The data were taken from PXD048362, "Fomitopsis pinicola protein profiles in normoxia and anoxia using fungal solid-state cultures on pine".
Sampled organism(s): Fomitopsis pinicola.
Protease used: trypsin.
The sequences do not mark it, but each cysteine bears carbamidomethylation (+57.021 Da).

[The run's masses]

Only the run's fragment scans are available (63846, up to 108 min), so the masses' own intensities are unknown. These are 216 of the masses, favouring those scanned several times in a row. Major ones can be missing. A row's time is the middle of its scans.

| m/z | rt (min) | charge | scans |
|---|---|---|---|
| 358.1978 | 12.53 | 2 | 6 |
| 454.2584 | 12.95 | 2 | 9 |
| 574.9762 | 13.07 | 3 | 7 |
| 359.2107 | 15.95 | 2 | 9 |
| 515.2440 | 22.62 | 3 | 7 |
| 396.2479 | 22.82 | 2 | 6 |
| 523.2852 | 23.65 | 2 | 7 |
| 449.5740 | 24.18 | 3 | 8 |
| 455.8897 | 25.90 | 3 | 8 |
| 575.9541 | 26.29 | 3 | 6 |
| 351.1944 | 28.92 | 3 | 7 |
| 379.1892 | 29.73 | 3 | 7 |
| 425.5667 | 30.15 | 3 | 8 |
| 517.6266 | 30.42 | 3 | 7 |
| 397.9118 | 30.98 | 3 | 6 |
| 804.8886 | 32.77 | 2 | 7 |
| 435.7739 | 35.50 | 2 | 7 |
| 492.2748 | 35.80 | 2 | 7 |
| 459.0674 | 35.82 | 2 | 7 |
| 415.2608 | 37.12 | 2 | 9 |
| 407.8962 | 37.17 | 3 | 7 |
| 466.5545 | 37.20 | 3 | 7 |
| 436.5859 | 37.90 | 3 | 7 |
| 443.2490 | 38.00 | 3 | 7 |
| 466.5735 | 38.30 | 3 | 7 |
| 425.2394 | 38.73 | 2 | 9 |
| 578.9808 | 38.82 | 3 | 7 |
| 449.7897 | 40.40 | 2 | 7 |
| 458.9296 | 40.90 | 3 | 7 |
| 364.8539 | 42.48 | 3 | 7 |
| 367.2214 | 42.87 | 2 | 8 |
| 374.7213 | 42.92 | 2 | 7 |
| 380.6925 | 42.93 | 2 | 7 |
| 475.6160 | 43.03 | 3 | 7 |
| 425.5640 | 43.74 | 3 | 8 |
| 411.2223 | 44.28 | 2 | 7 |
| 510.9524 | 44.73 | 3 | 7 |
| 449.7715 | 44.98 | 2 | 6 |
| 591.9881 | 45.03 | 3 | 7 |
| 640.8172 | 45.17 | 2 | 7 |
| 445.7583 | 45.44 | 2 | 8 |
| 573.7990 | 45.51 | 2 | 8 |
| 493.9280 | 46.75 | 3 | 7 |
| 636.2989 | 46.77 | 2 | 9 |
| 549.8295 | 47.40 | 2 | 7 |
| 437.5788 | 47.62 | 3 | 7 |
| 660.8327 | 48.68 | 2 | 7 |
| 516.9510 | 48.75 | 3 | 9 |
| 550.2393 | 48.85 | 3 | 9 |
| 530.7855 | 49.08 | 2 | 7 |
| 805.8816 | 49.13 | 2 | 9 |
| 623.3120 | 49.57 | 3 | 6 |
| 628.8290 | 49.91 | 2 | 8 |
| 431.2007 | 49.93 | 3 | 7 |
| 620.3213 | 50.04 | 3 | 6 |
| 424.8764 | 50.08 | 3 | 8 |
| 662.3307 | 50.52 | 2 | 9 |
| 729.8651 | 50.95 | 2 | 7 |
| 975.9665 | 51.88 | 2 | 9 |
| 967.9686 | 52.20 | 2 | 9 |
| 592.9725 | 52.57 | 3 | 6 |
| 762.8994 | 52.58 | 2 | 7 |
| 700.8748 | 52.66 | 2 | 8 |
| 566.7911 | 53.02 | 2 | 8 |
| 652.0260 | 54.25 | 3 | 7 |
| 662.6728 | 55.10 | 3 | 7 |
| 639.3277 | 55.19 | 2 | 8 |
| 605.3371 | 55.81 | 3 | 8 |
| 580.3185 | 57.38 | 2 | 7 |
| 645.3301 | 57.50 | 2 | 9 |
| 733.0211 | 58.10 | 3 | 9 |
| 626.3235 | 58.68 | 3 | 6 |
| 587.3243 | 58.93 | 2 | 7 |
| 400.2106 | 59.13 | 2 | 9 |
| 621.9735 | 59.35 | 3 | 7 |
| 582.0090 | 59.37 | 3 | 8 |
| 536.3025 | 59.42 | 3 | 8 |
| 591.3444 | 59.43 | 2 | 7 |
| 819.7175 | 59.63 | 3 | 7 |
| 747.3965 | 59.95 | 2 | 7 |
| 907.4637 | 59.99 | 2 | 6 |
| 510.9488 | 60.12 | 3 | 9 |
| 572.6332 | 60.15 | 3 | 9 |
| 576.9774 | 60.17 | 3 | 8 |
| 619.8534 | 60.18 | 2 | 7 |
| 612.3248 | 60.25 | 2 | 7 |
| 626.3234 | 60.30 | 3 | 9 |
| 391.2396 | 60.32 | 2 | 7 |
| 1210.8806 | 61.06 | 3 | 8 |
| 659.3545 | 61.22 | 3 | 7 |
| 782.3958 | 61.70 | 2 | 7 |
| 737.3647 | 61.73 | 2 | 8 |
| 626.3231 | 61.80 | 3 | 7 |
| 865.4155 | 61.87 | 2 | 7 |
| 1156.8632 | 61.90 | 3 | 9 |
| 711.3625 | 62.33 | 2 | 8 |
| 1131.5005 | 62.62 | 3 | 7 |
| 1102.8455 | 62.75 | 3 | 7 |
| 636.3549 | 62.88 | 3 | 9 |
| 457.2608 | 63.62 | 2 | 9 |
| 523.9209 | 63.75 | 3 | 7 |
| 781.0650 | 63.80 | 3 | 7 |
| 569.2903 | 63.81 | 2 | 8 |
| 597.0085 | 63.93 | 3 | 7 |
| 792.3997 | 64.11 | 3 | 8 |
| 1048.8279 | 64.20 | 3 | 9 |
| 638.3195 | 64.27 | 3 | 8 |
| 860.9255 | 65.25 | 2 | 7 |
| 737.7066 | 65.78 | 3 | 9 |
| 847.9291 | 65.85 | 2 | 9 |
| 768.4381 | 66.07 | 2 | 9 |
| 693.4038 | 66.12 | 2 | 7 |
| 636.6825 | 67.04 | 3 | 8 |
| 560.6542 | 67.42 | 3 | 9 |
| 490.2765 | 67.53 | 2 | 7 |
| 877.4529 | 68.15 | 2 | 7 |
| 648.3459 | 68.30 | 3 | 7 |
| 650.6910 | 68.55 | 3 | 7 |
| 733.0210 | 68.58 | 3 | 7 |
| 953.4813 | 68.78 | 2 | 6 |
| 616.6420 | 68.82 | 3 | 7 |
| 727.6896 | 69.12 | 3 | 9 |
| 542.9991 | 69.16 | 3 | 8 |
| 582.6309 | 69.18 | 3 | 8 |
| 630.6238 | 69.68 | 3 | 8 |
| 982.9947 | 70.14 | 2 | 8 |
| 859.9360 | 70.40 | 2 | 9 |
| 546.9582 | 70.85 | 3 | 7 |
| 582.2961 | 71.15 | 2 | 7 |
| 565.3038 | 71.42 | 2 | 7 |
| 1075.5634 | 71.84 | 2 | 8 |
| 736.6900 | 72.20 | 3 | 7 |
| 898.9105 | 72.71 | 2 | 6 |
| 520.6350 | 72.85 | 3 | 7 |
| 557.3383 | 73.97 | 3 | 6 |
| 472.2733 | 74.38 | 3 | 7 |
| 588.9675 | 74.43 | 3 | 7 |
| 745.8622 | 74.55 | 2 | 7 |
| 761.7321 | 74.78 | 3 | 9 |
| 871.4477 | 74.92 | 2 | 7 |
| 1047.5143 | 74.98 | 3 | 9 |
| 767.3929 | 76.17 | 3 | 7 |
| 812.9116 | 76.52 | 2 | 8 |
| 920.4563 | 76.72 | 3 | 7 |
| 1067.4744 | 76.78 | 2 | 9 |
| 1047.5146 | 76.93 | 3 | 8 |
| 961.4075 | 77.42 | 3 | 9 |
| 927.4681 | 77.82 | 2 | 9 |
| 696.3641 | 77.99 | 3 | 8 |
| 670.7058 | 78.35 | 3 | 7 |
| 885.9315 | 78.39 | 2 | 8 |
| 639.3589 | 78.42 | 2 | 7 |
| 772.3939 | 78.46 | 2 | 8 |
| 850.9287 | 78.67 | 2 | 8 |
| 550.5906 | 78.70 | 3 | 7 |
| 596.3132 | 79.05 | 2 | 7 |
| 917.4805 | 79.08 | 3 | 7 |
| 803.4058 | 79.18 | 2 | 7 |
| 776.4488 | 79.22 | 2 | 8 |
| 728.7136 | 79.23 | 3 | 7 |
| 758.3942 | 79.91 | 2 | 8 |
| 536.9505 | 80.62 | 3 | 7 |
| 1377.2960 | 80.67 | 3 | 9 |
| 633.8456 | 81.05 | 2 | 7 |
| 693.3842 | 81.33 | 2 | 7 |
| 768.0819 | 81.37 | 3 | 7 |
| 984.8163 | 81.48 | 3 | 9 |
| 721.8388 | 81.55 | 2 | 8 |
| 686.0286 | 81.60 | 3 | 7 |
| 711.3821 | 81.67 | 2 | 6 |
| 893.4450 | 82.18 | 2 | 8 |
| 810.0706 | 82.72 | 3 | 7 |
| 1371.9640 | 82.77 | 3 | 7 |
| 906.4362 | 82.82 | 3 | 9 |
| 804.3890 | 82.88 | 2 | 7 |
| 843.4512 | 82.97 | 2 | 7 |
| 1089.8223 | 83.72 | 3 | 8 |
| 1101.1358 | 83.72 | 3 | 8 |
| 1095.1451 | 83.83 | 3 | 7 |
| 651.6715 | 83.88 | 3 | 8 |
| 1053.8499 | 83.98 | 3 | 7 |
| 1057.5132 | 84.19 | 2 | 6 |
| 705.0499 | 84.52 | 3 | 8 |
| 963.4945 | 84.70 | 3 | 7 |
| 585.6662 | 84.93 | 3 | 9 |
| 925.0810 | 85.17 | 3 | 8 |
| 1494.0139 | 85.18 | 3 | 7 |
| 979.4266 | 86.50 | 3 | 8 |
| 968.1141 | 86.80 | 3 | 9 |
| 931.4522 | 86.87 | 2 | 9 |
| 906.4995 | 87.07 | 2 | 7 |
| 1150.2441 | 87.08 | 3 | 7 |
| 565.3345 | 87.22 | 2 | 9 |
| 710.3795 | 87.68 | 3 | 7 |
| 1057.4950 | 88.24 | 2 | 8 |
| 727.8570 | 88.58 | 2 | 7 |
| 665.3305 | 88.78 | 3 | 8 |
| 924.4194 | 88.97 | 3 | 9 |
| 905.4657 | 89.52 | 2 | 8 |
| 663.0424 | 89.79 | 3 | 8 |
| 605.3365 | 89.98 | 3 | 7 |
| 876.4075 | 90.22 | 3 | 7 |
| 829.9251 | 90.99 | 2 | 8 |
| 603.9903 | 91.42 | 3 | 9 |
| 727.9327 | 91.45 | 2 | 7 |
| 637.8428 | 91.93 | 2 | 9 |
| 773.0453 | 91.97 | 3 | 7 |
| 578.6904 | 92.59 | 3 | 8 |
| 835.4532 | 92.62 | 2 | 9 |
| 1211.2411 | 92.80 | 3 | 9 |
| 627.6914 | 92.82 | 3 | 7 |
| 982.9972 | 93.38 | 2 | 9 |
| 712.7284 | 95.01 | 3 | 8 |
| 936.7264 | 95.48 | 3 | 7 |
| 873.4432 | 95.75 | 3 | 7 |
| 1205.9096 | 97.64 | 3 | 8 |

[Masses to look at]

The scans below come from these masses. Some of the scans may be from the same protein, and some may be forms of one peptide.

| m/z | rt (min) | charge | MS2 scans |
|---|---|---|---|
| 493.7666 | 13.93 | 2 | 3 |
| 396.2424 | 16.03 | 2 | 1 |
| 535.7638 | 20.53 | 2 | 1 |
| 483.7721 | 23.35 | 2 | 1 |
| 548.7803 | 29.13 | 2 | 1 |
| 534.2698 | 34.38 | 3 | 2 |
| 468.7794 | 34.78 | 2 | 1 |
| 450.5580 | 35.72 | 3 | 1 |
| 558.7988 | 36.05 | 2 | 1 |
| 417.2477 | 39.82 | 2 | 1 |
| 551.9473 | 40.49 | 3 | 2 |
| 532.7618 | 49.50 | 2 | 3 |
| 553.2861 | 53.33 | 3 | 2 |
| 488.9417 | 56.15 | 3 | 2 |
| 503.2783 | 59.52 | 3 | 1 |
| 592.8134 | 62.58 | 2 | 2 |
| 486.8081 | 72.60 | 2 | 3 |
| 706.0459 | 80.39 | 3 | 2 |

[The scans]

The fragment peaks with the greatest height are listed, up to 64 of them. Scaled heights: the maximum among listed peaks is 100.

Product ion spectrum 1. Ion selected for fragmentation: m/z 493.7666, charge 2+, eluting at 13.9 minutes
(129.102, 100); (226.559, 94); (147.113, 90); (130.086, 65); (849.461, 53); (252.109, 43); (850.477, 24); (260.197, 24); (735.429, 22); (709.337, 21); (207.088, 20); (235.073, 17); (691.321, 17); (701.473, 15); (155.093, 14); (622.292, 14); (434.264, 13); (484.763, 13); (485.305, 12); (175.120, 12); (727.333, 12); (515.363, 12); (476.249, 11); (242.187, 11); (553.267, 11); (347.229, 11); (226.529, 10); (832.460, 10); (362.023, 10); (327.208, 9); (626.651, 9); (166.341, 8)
Fragment matches:
129.102	y1-H2O
130.086	y1-NH3
147.113	y1
242.187	y2-H2O
252.109	b2
260.197	y2
347.229	y3
434.264	y4
484.763	precursor-H2O 2+
553.267	b5
622.292	b6-H2O
709.337	b7-H2O
727.333	b7
735.429	y7
849.461	y8
Proposed sequence: HNSTLSSLK - confident
From: Phenylalanine--tRNA ligase beta subunit (FOMPIDRAFT_1026498, S8DIW7, Fomitopsis schrenkii)

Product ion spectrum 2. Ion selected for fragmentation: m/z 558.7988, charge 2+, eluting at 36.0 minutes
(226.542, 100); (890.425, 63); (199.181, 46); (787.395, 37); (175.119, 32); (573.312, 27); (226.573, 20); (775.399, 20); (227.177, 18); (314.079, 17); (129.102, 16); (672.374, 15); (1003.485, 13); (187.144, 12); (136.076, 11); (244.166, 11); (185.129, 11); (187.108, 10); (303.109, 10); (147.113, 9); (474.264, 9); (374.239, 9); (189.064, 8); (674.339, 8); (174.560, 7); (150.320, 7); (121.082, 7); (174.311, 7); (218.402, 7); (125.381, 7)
Fragment matches:
175.119	y1
199.181	a2
227.177	b2
474.264	y4
674.339	y6
775.399	y7
890.425	y8
Proposed sequence: IIDTAEAIDR - fairly confident
From: UBC core domain-containing protein (FOMPIDRAFT_1162518, S8FRB1, Fomitopsis schrenkii)

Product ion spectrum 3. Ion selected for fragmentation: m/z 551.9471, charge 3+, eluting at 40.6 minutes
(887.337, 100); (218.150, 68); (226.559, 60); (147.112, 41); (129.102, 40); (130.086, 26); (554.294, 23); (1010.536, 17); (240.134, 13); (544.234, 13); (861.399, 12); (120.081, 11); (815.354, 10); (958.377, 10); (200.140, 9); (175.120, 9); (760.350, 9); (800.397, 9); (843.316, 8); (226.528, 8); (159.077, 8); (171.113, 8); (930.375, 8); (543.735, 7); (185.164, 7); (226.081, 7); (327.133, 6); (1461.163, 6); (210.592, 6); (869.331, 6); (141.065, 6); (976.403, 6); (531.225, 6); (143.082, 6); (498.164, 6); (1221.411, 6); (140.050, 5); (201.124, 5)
Fragment matches:
129.102	y1-H2O
130.086	y1-NH3
141.065	b2-H2O
147.112	y1
159.077	b2
240.134	b3-H2O
554.294	y10 2+
800.397	y7
1010.536	y9
Proposed sequence: GTVASMPPIINSDHSK - fairly confident
From: Phenylalanine--tRNA ligase beta subunit (FOMPIDRAFT_1026498, S8DIW7, Fomitopsis schrenkii)

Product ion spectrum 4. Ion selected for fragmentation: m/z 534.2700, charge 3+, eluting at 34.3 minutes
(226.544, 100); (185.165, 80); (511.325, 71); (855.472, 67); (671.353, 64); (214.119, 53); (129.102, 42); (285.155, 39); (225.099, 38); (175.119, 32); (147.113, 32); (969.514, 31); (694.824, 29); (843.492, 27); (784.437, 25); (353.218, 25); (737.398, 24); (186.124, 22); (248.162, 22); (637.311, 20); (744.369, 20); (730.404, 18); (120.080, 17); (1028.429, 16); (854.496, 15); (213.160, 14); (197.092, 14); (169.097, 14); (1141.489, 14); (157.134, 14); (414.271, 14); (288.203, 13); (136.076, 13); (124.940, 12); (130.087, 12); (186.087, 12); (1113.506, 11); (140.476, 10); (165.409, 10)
Fragment matches:
129.102	y1-H2O
130.087	y1-NH3
136.076	immonium Y
147.113	y1
185.165	a2
213.160	b2
248.162	y2
637.311	y10 2+
694.824	y11 2+
744.369	y12 2+
Proposed sequence: LVDYDRYNNSLTK - fairly confident
From: BAR-domain-containing protein (FOMPIDRAFT_1026541, S8F3B6, Fomitopsis schrenkii)
Probable co-eluting peptide: VNAICPGPLK (2+, m/z 534.80): b2 214.119, b3 285.155, y4 414.271, y5 511.325, y6 671.353, y7 784.437, y8 855.472, y9 969.514

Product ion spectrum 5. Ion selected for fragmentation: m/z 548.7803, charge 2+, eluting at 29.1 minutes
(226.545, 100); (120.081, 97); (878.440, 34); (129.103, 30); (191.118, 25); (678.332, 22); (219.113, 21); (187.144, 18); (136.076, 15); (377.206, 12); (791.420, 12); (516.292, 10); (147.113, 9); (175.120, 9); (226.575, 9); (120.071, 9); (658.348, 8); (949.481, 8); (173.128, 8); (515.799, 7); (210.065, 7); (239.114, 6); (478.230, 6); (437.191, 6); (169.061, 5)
Fragment matches:
120.081	immonium F
129.103	y1-H2O
147.113	y1
191.118	a2
219.113	b2
377.206	y3
678.332	y6
791.420	y7
878.440	y8
949.481	y9
Proposed sequence: FASIETATEK - confident
From: BAR-domain-containing protein (FOMPIDRAFT_1026541, S8F3B6, Fomitopsis schrenkii)

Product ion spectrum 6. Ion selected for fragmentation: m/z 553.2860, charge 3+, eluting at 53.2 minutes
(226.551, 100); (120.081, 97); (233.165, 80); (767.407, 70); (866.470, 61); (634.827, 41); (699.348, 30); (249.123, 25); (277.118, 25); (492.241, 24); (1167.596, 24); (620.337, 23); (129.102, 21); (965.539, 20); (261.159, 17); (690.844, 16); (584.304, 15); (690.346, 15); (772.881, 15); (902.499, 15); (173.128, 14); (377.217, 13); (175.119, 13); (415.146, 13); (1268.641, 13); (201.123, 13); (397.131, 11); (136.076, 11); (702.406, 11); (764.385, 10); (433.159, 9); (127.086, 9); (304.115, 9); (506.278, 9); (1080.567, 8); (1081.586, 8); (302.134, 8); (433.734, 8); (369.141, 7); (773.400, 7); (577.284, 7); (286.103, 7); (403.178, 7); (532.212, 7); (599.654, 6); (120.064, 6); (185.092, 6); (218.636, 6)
Fragment matches:
120.081	immonium F
175.119	y1
233.165	a2
249.123	internal FE-CO
261.159	b2
277.118	internal FE
286.103	internal TSD-H2O
302.134	internal SDV
304.115	internal TSD
377.217	y3
433.159	internal ETSD
433.734	y7 2+
492.241	y4
584.304	y10 2+
620.337	y5
634.827	y11 2+
690.346	y12-H2O 2+
690.844	y12-H2O 2+ 13C
699.348	y12 2+
767.407	y6
772.881	y13 2+
866.470	y7
965.539	y8
1080.567	y9
1167.596	y10
1268.641	y11
Proposed sequence: IFETSDVVFKDTTR - confident
From: Phenylalanine--tRNA ligase beta subunit (FOMPIDRAFT_1026498, S8DIW7, Fomitopsis schrenkii)

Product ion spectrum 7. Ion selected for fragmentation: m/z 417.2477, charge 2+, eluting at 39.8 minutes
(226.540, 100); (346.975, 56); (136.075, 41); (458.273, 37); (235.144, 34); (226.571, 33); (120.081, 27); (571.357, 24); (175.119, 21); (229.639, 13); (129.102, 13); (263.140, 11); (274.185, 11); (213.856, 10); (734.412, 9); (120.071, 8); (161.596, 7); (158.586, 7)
Fragment matches:
136.075	immonium Y
175.119	y1
229.639	y4 2+
235.144	a2
263.140	b2
274.185	y2
458.273	y4
571.357	y5
Proposed sequence: VYLPSVR - confident
From: UBC core domain-containing protein (FOMPIDRAFT_1162518, S8FRB1, Fomitopsis schrenkii)

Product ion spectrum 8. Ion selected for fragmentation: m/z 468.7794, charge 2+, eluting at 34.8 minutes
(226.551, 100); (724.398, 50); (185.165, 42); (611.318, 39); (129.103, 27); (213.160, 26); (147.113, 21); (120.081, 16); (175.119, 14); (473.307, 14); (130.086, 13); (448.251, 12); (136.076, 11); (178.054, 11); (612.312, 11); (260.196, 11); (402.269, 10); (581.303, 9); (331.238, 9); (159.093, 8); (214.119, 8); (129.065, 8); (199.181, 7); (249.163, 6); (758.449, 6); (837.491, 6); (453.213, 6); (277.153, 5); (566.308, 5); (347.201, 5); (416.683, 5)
Fragment matches:
136.076	immonium Y
175.119	y1
185.165	a2
213.160	b2
347.201	y3
448.251	y4
611.318	y5
724.398	y6
837.491	y7
Proposed sequence: VLIYTATR - confident
From: ThuA-like domain-containing protein (FOMPIDRAFT_1135988, S8EV11, Fomitopsis schrenkii)

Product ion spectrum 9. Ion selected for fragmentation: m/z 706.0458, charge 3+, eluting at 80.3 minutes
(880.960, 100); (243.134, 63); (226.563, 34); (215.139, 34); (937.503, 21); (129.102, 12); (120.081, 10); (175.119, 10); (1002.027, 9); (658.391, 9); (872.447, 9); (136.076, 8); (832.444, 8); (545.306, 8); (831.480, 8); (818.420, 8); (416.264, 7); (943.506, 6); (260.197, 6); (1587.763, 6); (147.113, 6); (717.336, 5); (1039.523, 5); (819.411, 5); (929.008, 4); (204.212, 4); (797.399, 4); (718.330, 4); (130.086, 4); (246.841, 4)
Fragment matches:
136.076	immonium Y
175.119	y1
215.139	a2
243.134	b2
416.264	y4
545.306	y5
658.391	y6
717.336	internal PANRYD
818.420	y7
832.444	y14 2+
872.447	y15-NH3 2+
880.960	y15 2+
937.503	y16 2+
1002.027	y17 2+
Proposed sequence: IEIPANRYDLLCIEGIAR - confident
From: Phenylalanine--tRNA ligase beta subunit (FOMPIDRAFT_1026498, S8DIW7, Fomitopsis schrenkii)

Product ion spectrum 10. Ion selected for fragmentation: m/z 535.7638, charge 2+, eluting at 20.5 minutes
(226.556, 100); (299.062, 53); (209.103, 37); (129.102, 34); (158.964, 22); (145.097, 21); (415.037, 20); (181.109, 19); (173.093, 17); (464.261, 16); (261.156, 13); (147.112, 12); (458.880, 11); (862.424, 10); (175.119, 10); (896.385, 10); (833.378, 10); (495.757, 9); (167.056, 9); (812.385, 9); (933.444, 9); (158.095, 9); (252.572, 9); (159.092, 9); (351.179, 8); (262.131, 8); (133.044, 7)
Fragment matches:
129.102	y1-H2O
133.044	immonium C(cam)
147.112	y1
159.092	immonium W
181.109	a2
209.103	b2
261.156	y2
262.131	b3-H2O
351.179	b4
464.261	b5
862.424	y7
Proposed sequence: HAAALWCNK - confident
From: Phenylalanine--tRNA ligase beta subunit (FOMPIDRAFT_1026498, S8DIW7, Fomitopsis schrenkii)

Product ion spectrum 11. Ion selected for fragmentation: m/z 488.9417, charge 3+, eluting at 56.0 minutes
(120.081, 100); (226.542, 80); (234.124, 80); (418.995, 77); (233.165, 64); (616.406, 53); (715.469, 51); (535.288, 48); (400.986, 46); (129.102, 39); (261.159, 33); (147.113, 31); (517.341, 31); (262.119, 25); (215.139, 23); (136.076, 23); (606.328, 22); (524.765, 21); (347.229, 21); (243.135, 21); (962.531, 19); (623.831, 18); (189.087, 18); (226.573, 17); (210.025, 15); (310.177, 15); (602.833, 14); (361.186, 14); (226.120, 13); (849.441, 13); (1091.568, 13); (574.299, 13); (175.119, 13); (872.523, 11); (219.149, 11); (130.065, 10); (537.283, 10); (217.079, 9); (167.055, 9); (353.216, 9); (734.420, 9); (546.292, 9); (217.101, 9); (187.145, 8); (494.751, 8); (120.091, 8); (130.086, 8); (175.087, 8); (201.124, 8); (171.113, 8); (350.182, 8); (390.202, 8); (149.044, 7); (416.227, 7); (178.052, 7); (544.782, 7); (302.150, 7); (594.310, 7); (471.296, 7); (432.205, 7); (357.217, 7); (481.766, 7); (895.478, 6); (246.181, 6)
Fragment matches:
120.081	immonium F
129.102	y1-H2O
130.086	y1-NH3
136.076	immonium Y
147.113	y1
233.165	a2
261.159	b2
310.177	y2
390.202	internal FLE
416.227	y7-H2O 2+
481.766	y8 2+
535.288	y4
537.283	y9-H2O 2+
546.292	y9 2+
594.310	y10-NH3 2+
602.833	y10 2+
606.328	y5
734.420	y6
849.441	y7
962.531	y8
1091.568	y9
Proposed sequence: IFLELDKAPQYK - confident
From: Phenylalanine--tRNA ligase beta subunit (FOMPIDRAFT_1026498, S8DIW7, Fomitopsis schrenkii)
Probable co-eluting peptide: NFVVGITVK (2+, m/z 488.80): y2 246.181, b2 262.119, y3 347.229, b3 361.186, y6 616.406, y7 715.469

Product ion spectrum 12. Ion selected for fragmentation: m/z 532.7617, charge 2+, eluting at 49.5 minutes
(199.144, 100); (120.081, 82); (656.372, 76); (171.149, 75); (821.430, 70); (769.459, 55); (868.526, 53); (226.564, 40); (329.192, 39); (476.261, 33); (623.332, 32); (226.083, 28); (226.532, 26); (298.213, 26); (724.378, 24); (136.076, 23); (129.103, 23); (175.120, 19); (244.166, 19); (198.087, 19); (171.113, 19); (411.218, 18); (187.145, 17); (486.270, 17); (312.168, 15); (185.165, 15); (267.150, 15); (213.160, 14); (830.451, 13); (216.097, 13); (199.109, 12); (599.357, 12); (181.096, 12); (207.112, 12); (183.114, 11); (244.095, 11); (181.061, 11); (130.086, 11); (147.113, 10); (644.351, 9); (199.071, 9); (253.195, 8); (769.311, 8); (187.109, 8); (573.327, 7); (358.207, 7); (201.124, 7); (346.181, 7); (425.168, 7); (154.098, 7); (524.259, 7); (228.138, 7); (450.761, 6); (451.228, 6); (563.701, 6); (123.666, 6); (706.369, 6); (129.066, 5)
Fragment matches:
120.081	immonium F
175.120	y1
216.097	a2
226.083	b2-H2O
244.095	b2
312.168	y5 2+
329.192	y3
411.218	y7 2+
425.168	b4-NH3
476.261	y4
623.332	y5
706.369	y6-H2O
724.378	y6
821.430	y7
Proposed sequence: QDPTFFPGR - confident
From: Phenylalanine--tRNA ligase beta subunit (FOMPIDRAFT_1026498, S8DIW7, Fomitopsis schrenkii)

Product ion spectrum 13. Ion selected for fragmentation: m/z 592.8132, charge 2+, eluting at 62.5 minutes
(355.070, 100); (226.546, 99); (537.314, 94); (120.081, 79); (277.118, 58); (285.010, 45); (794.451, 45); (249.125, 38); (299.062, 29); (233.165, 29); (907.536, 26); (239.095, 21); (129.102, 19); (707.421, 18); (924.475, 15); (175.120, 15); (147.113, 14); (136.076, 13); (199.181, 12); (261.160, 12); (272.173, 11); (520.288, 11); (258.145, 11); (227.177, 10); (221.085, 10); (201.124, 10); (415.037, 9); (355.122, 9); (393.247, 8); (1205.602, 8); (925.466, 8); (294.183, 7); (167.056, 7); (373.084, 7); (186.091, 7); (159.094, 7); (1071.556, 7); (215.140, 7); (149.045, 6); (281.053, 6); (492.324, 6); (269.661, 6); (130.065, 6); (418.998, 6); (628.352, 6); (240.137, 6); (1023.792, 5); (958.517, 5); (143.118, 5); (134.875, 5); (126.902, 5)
Relative to scan 6, the neutral mass is about 473.22 Da lighter. The peaks in common include scan 6's b2. Shifted by that mass: that scan's y5 to 147.113 (y1 here), y6 to 294.183 (y2 here), y7 to 393.247 (y3 here), y8 to 492.324 (y4 here).
Fragment matches:
120.081	immonium F
129.102	y1-H2O
147.113	y1
233.165	a2
261.160	b2
294.183	y2
393.247	y3
492.324	y4
924.475	y8
1071.556	y9
Proposed sequence: IFETSDVVFK - confident
From: Phenylalanine--tRNA ligase beta subunit (FOMPIDRAFT_1026498, S8DIW7, Fomitopsis schrenkii)

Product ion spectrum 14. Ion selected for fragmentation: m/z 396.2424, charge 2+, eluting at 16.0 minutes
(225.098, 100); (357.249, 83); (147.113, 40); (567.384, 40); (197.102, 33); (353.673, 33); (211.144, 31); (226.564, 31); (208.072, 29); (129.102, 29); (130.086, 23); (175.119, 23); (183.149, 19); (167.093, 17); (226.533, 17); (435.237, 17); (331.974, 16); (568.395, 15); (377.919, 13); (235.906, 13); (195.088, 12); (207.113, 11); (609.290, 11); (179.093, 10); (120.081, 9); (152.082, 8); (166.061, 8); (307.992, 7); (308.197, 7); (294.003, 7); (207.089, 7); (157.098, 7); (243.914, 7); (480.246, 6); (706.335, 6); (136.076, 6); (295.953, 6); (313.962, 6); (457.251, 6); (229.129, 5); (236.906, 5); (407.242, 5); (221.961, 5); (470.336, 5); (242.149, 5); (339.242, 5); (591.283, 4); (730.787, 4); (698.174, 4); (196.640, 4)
Fragment matches:
129.102	y1-H2O
130.086	y1-NH3
147.113	y1
183.149	internal PL-CO
197.102	a2
207.089	b2-H2O
211.144	internal PL
225.098	b2
308.197	internal PLP
339.242	y3-H2O
357.249	y3
407.242	a4
435.237	b4
470.336	y4
567.384	y5
Proposed sequence: SHPLPIK - fairly confident
From: Phenylalanine--tRNA ligase beta subunit (FOMPIDRAFT_1026498, S8DIW7, Fomitopsis schrenkii)

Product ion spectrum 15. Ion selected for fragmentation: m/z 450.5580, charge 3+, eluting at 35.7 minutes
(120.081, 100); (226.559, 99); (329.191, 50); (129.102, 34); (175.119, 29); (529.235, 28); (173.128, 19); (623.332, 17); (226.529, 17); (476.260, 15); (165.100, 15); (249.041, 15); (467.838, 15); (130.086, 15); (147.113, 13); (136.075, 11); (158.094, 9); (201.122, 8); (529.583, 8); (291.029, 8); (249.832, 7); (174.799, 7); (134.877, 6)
Compared with scan 12, this peptide measures about 285.14 Da heavier. Shared peaks include that scan's y1, y3, y4 and y5. Shifted by that mass: that scan's b2 to 529.235 (b4 here).
Fragment matches:
120.081	immonium F
158.094	y1-NH3
165.100	y3 2+
175.119	y1
329.191	y3
476.260	y4
529.235	b4
623.332	y5
Proposed sequence: ERQDPTFFPGR - confident
From: Phenylalanine--tRNA ligase beta subunit (FOMPIDRAFT_1026498, S8DIW7, Fomitopsis schrenkii)

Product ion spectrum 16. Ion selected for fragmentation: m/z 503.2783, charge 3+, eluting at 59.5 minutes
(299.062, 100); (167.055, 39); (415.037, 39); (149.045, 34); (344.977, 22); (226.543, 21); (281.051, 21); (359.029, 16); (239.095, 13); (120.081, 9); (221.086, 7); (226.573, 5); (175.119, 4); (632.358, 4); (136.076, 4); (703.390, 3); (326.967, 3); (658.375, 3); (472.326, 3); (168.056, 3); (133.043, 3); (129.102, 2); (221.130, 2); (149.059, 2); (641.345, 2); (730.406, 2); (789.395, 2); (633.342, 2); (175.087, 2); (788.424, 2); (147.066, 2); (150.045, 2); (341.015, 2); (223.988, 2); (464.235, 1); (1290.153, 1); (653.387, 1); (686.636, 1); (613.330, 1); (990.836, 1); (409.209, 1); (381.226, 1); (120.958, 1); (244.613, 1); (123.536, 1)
Fragment matches:
120.081	immonium F
133.043	immonium C(cam)
136.076	immonium Y
175.119	y1
381.226	b3-NH3
472.326	y4
632.358	y5
641.345	b5-NH3
658.375	b5
703.390	y6
788.424	b6-NH3
Proposed sequence: QIRPYFACAILR - fairly confident
From: Phenylalanine--tRNA ligase beta subunit (FOMPIDRAFT_1026498, S8DIW7, Fomitopsis schrenkii)

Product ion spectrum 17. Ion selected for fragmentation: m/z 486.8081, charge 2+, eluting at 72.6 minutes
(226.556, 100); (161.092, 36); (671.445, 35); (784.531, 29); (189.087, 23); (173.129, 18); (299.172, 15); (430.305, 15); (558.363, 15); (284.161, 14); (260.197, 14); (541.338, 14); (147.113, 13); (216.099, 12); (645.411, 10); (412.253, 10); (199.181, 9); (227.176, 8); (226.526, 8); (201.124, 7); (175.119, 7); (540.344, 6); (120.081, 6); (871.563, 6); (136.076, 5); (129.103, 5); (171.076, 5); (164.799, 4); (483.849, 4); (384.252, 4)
Fragment matches:
129.103	y1-H2O
147.113	y1
161.092	a2
171.076	b2-H2O
173.129	internal SL-CO
189.087	b2
199.181	internal LL-CO
201.124	internal SL
227.176	internal LL
260.197	y2
284.161	b3-H2O
299.172	internal LQG
384.252	y7-NH3 2+
412.253	internal LLQG
430.305	y4
541.338	y5-NH3
558.363	y5
671.445	y6
784.531	y7
871.563	y8
Proposed sequence: TSLLQGLLK - confident
From: Phenylalanine--tRNA ligase beta subunit (FOMPIDRAFT_1026498, S8DIW7, Fomitopsis schrenkii)

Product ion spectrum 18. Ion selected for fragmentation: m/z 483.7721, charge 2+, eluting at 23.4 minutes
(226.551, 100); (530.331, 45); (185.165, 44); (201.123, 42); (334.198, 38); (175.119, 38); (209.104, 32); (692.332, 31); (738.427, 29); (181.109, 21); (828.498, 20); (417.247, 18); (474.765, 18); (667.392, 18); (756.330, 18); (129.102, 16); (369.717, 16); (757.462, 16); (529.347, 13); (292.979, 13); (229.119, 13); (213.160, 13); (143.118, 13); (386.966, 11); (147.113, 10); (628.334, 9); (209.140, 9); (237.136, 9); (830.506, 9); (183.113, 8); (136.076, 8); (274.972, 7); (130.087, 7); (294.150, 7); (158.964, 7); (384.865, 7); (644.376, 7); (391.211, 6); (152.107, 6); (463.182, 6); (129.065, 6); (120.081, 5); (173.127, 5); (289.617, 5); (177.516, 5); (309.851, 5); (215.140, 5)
Fragment matches:
175.119	y1
201.123	a2
229.119	b2
334.198	y5 2+
369.717	y6 2+
417.247	y3
474.765	precursor-H2O 2+
530.331	y4
667.392	y5
738.427	y6
Proposed sequence: EVAHLLER - confident
From: Phenylalanine--tRNA ligase beta subunit (FOMPIDRAFT_1026498, S8DIW7, Fomitopsis schrenkii)

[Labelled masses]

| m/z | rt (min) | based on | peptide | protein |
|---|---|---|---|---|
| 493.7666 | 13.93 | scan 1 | HNSTLSSLK | Phenylalanine--tRNA ligase beta subunit (S8DIW7) |
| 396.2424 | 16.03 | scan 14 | SHPLPIK | Phenylalanine--tRNA ligase beta subunit (S8DIW7) |
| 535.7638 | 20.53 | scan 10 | HAAALWCNK | Phenylalanine--tRNA ligase beta subunit (S8DIW7) |
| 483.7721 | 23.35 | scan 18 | EVAHLLER | Phenylalanine--tRNA ligase beta subunit (S8DIW7) |
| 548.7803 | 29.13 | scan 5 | FASIETATEK | BAR-domain-containing protein (S8F3B6) |
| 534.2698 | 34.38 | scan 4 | LVDYDRYNNSLTK | BAR-domain-containing protein (S8F3B6) |
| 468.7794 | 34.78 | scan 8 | VLIYTATR | ThuA-like domain-containing protein (S8EV11) |
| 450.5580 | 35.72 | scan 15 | ERQDPTFFPGR | Phenylalanine--tRNA ligase beta subunit (S8DIW7) |
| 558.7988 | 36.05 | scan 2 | IIDTAEAIDR | UBC core domain-containing protein (S8FRB1) |
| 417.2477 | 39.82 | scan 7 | VYLPSVR | UBC core domain-containing protein (S8FRB1) |
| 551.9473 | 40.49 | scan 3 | GTVASMPPIINSDHSK | Phenylalanine--tRNA ligase beta subunit (S8DIW7) |
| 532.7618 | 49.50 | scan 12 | QDPTFFPGR | Phenylalanine--tRNA ligase beta subunit (S8DIW7) |
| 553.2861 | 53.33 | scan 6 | IFETSDVVFKDTTR | Phenylalanine--tRNA ligase beta subunit (S8DIW7) |
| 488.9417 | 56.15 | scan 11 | IFLELDKAPQYK | Phenylalanine--tRNA ligase beta subunit (S8DIW7) |
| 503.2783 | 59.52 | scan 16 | QIRPYFACAILR | Phenylalanine--tRNA ligase beta subunit (S8DIW7) |
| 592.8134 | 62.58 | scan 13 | IFETSDVVFK | Phenylalanine--tRNA ligase beta subunit (S8DIW7) |
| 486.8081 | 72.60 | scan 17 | TSLLQGLLK | Phenylalanine--tRNA ligase beta subunit (S8DIW7) |
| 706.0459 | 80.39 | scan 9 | IEIPANRYDLLCIEGIAR | Phenylalanine--tRNA ligase beta subunit (S8DIW7) |

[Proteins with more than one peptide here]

- Scans 1, 3, 6, 9, 10, 11, 12, 13, 14, 15, 16, 17 and 18: 13 peptides of Phenylalanine--tRNA ligase beta subunit (FOMPIDRAFT_1026498, S8DIW7, Fomitopsis schrenkii). These scans cover residues 60-77, 81-92, 114-125, 226-241, 324-331, 451-459, 466-486, 495-503, 541-551 and 565-573 of its 631 residues.
- Scans 2 and 7: 2 peptides of UBC core domain-containing protein (FOMPIDRAFT_1162518, S8FRB1, Fomitopsis schrenkii). These scans cover residues 359-365 and 536-545 of its 885 residues.
- Scans 4 and 5: 2 peptides of BAR-domain-containing protein (FOMPIDRAFT_1026541, S8F3B6, Fomitopsis schrenkii). These scans cover residues 37-46 and 149-161 of its 418 residues.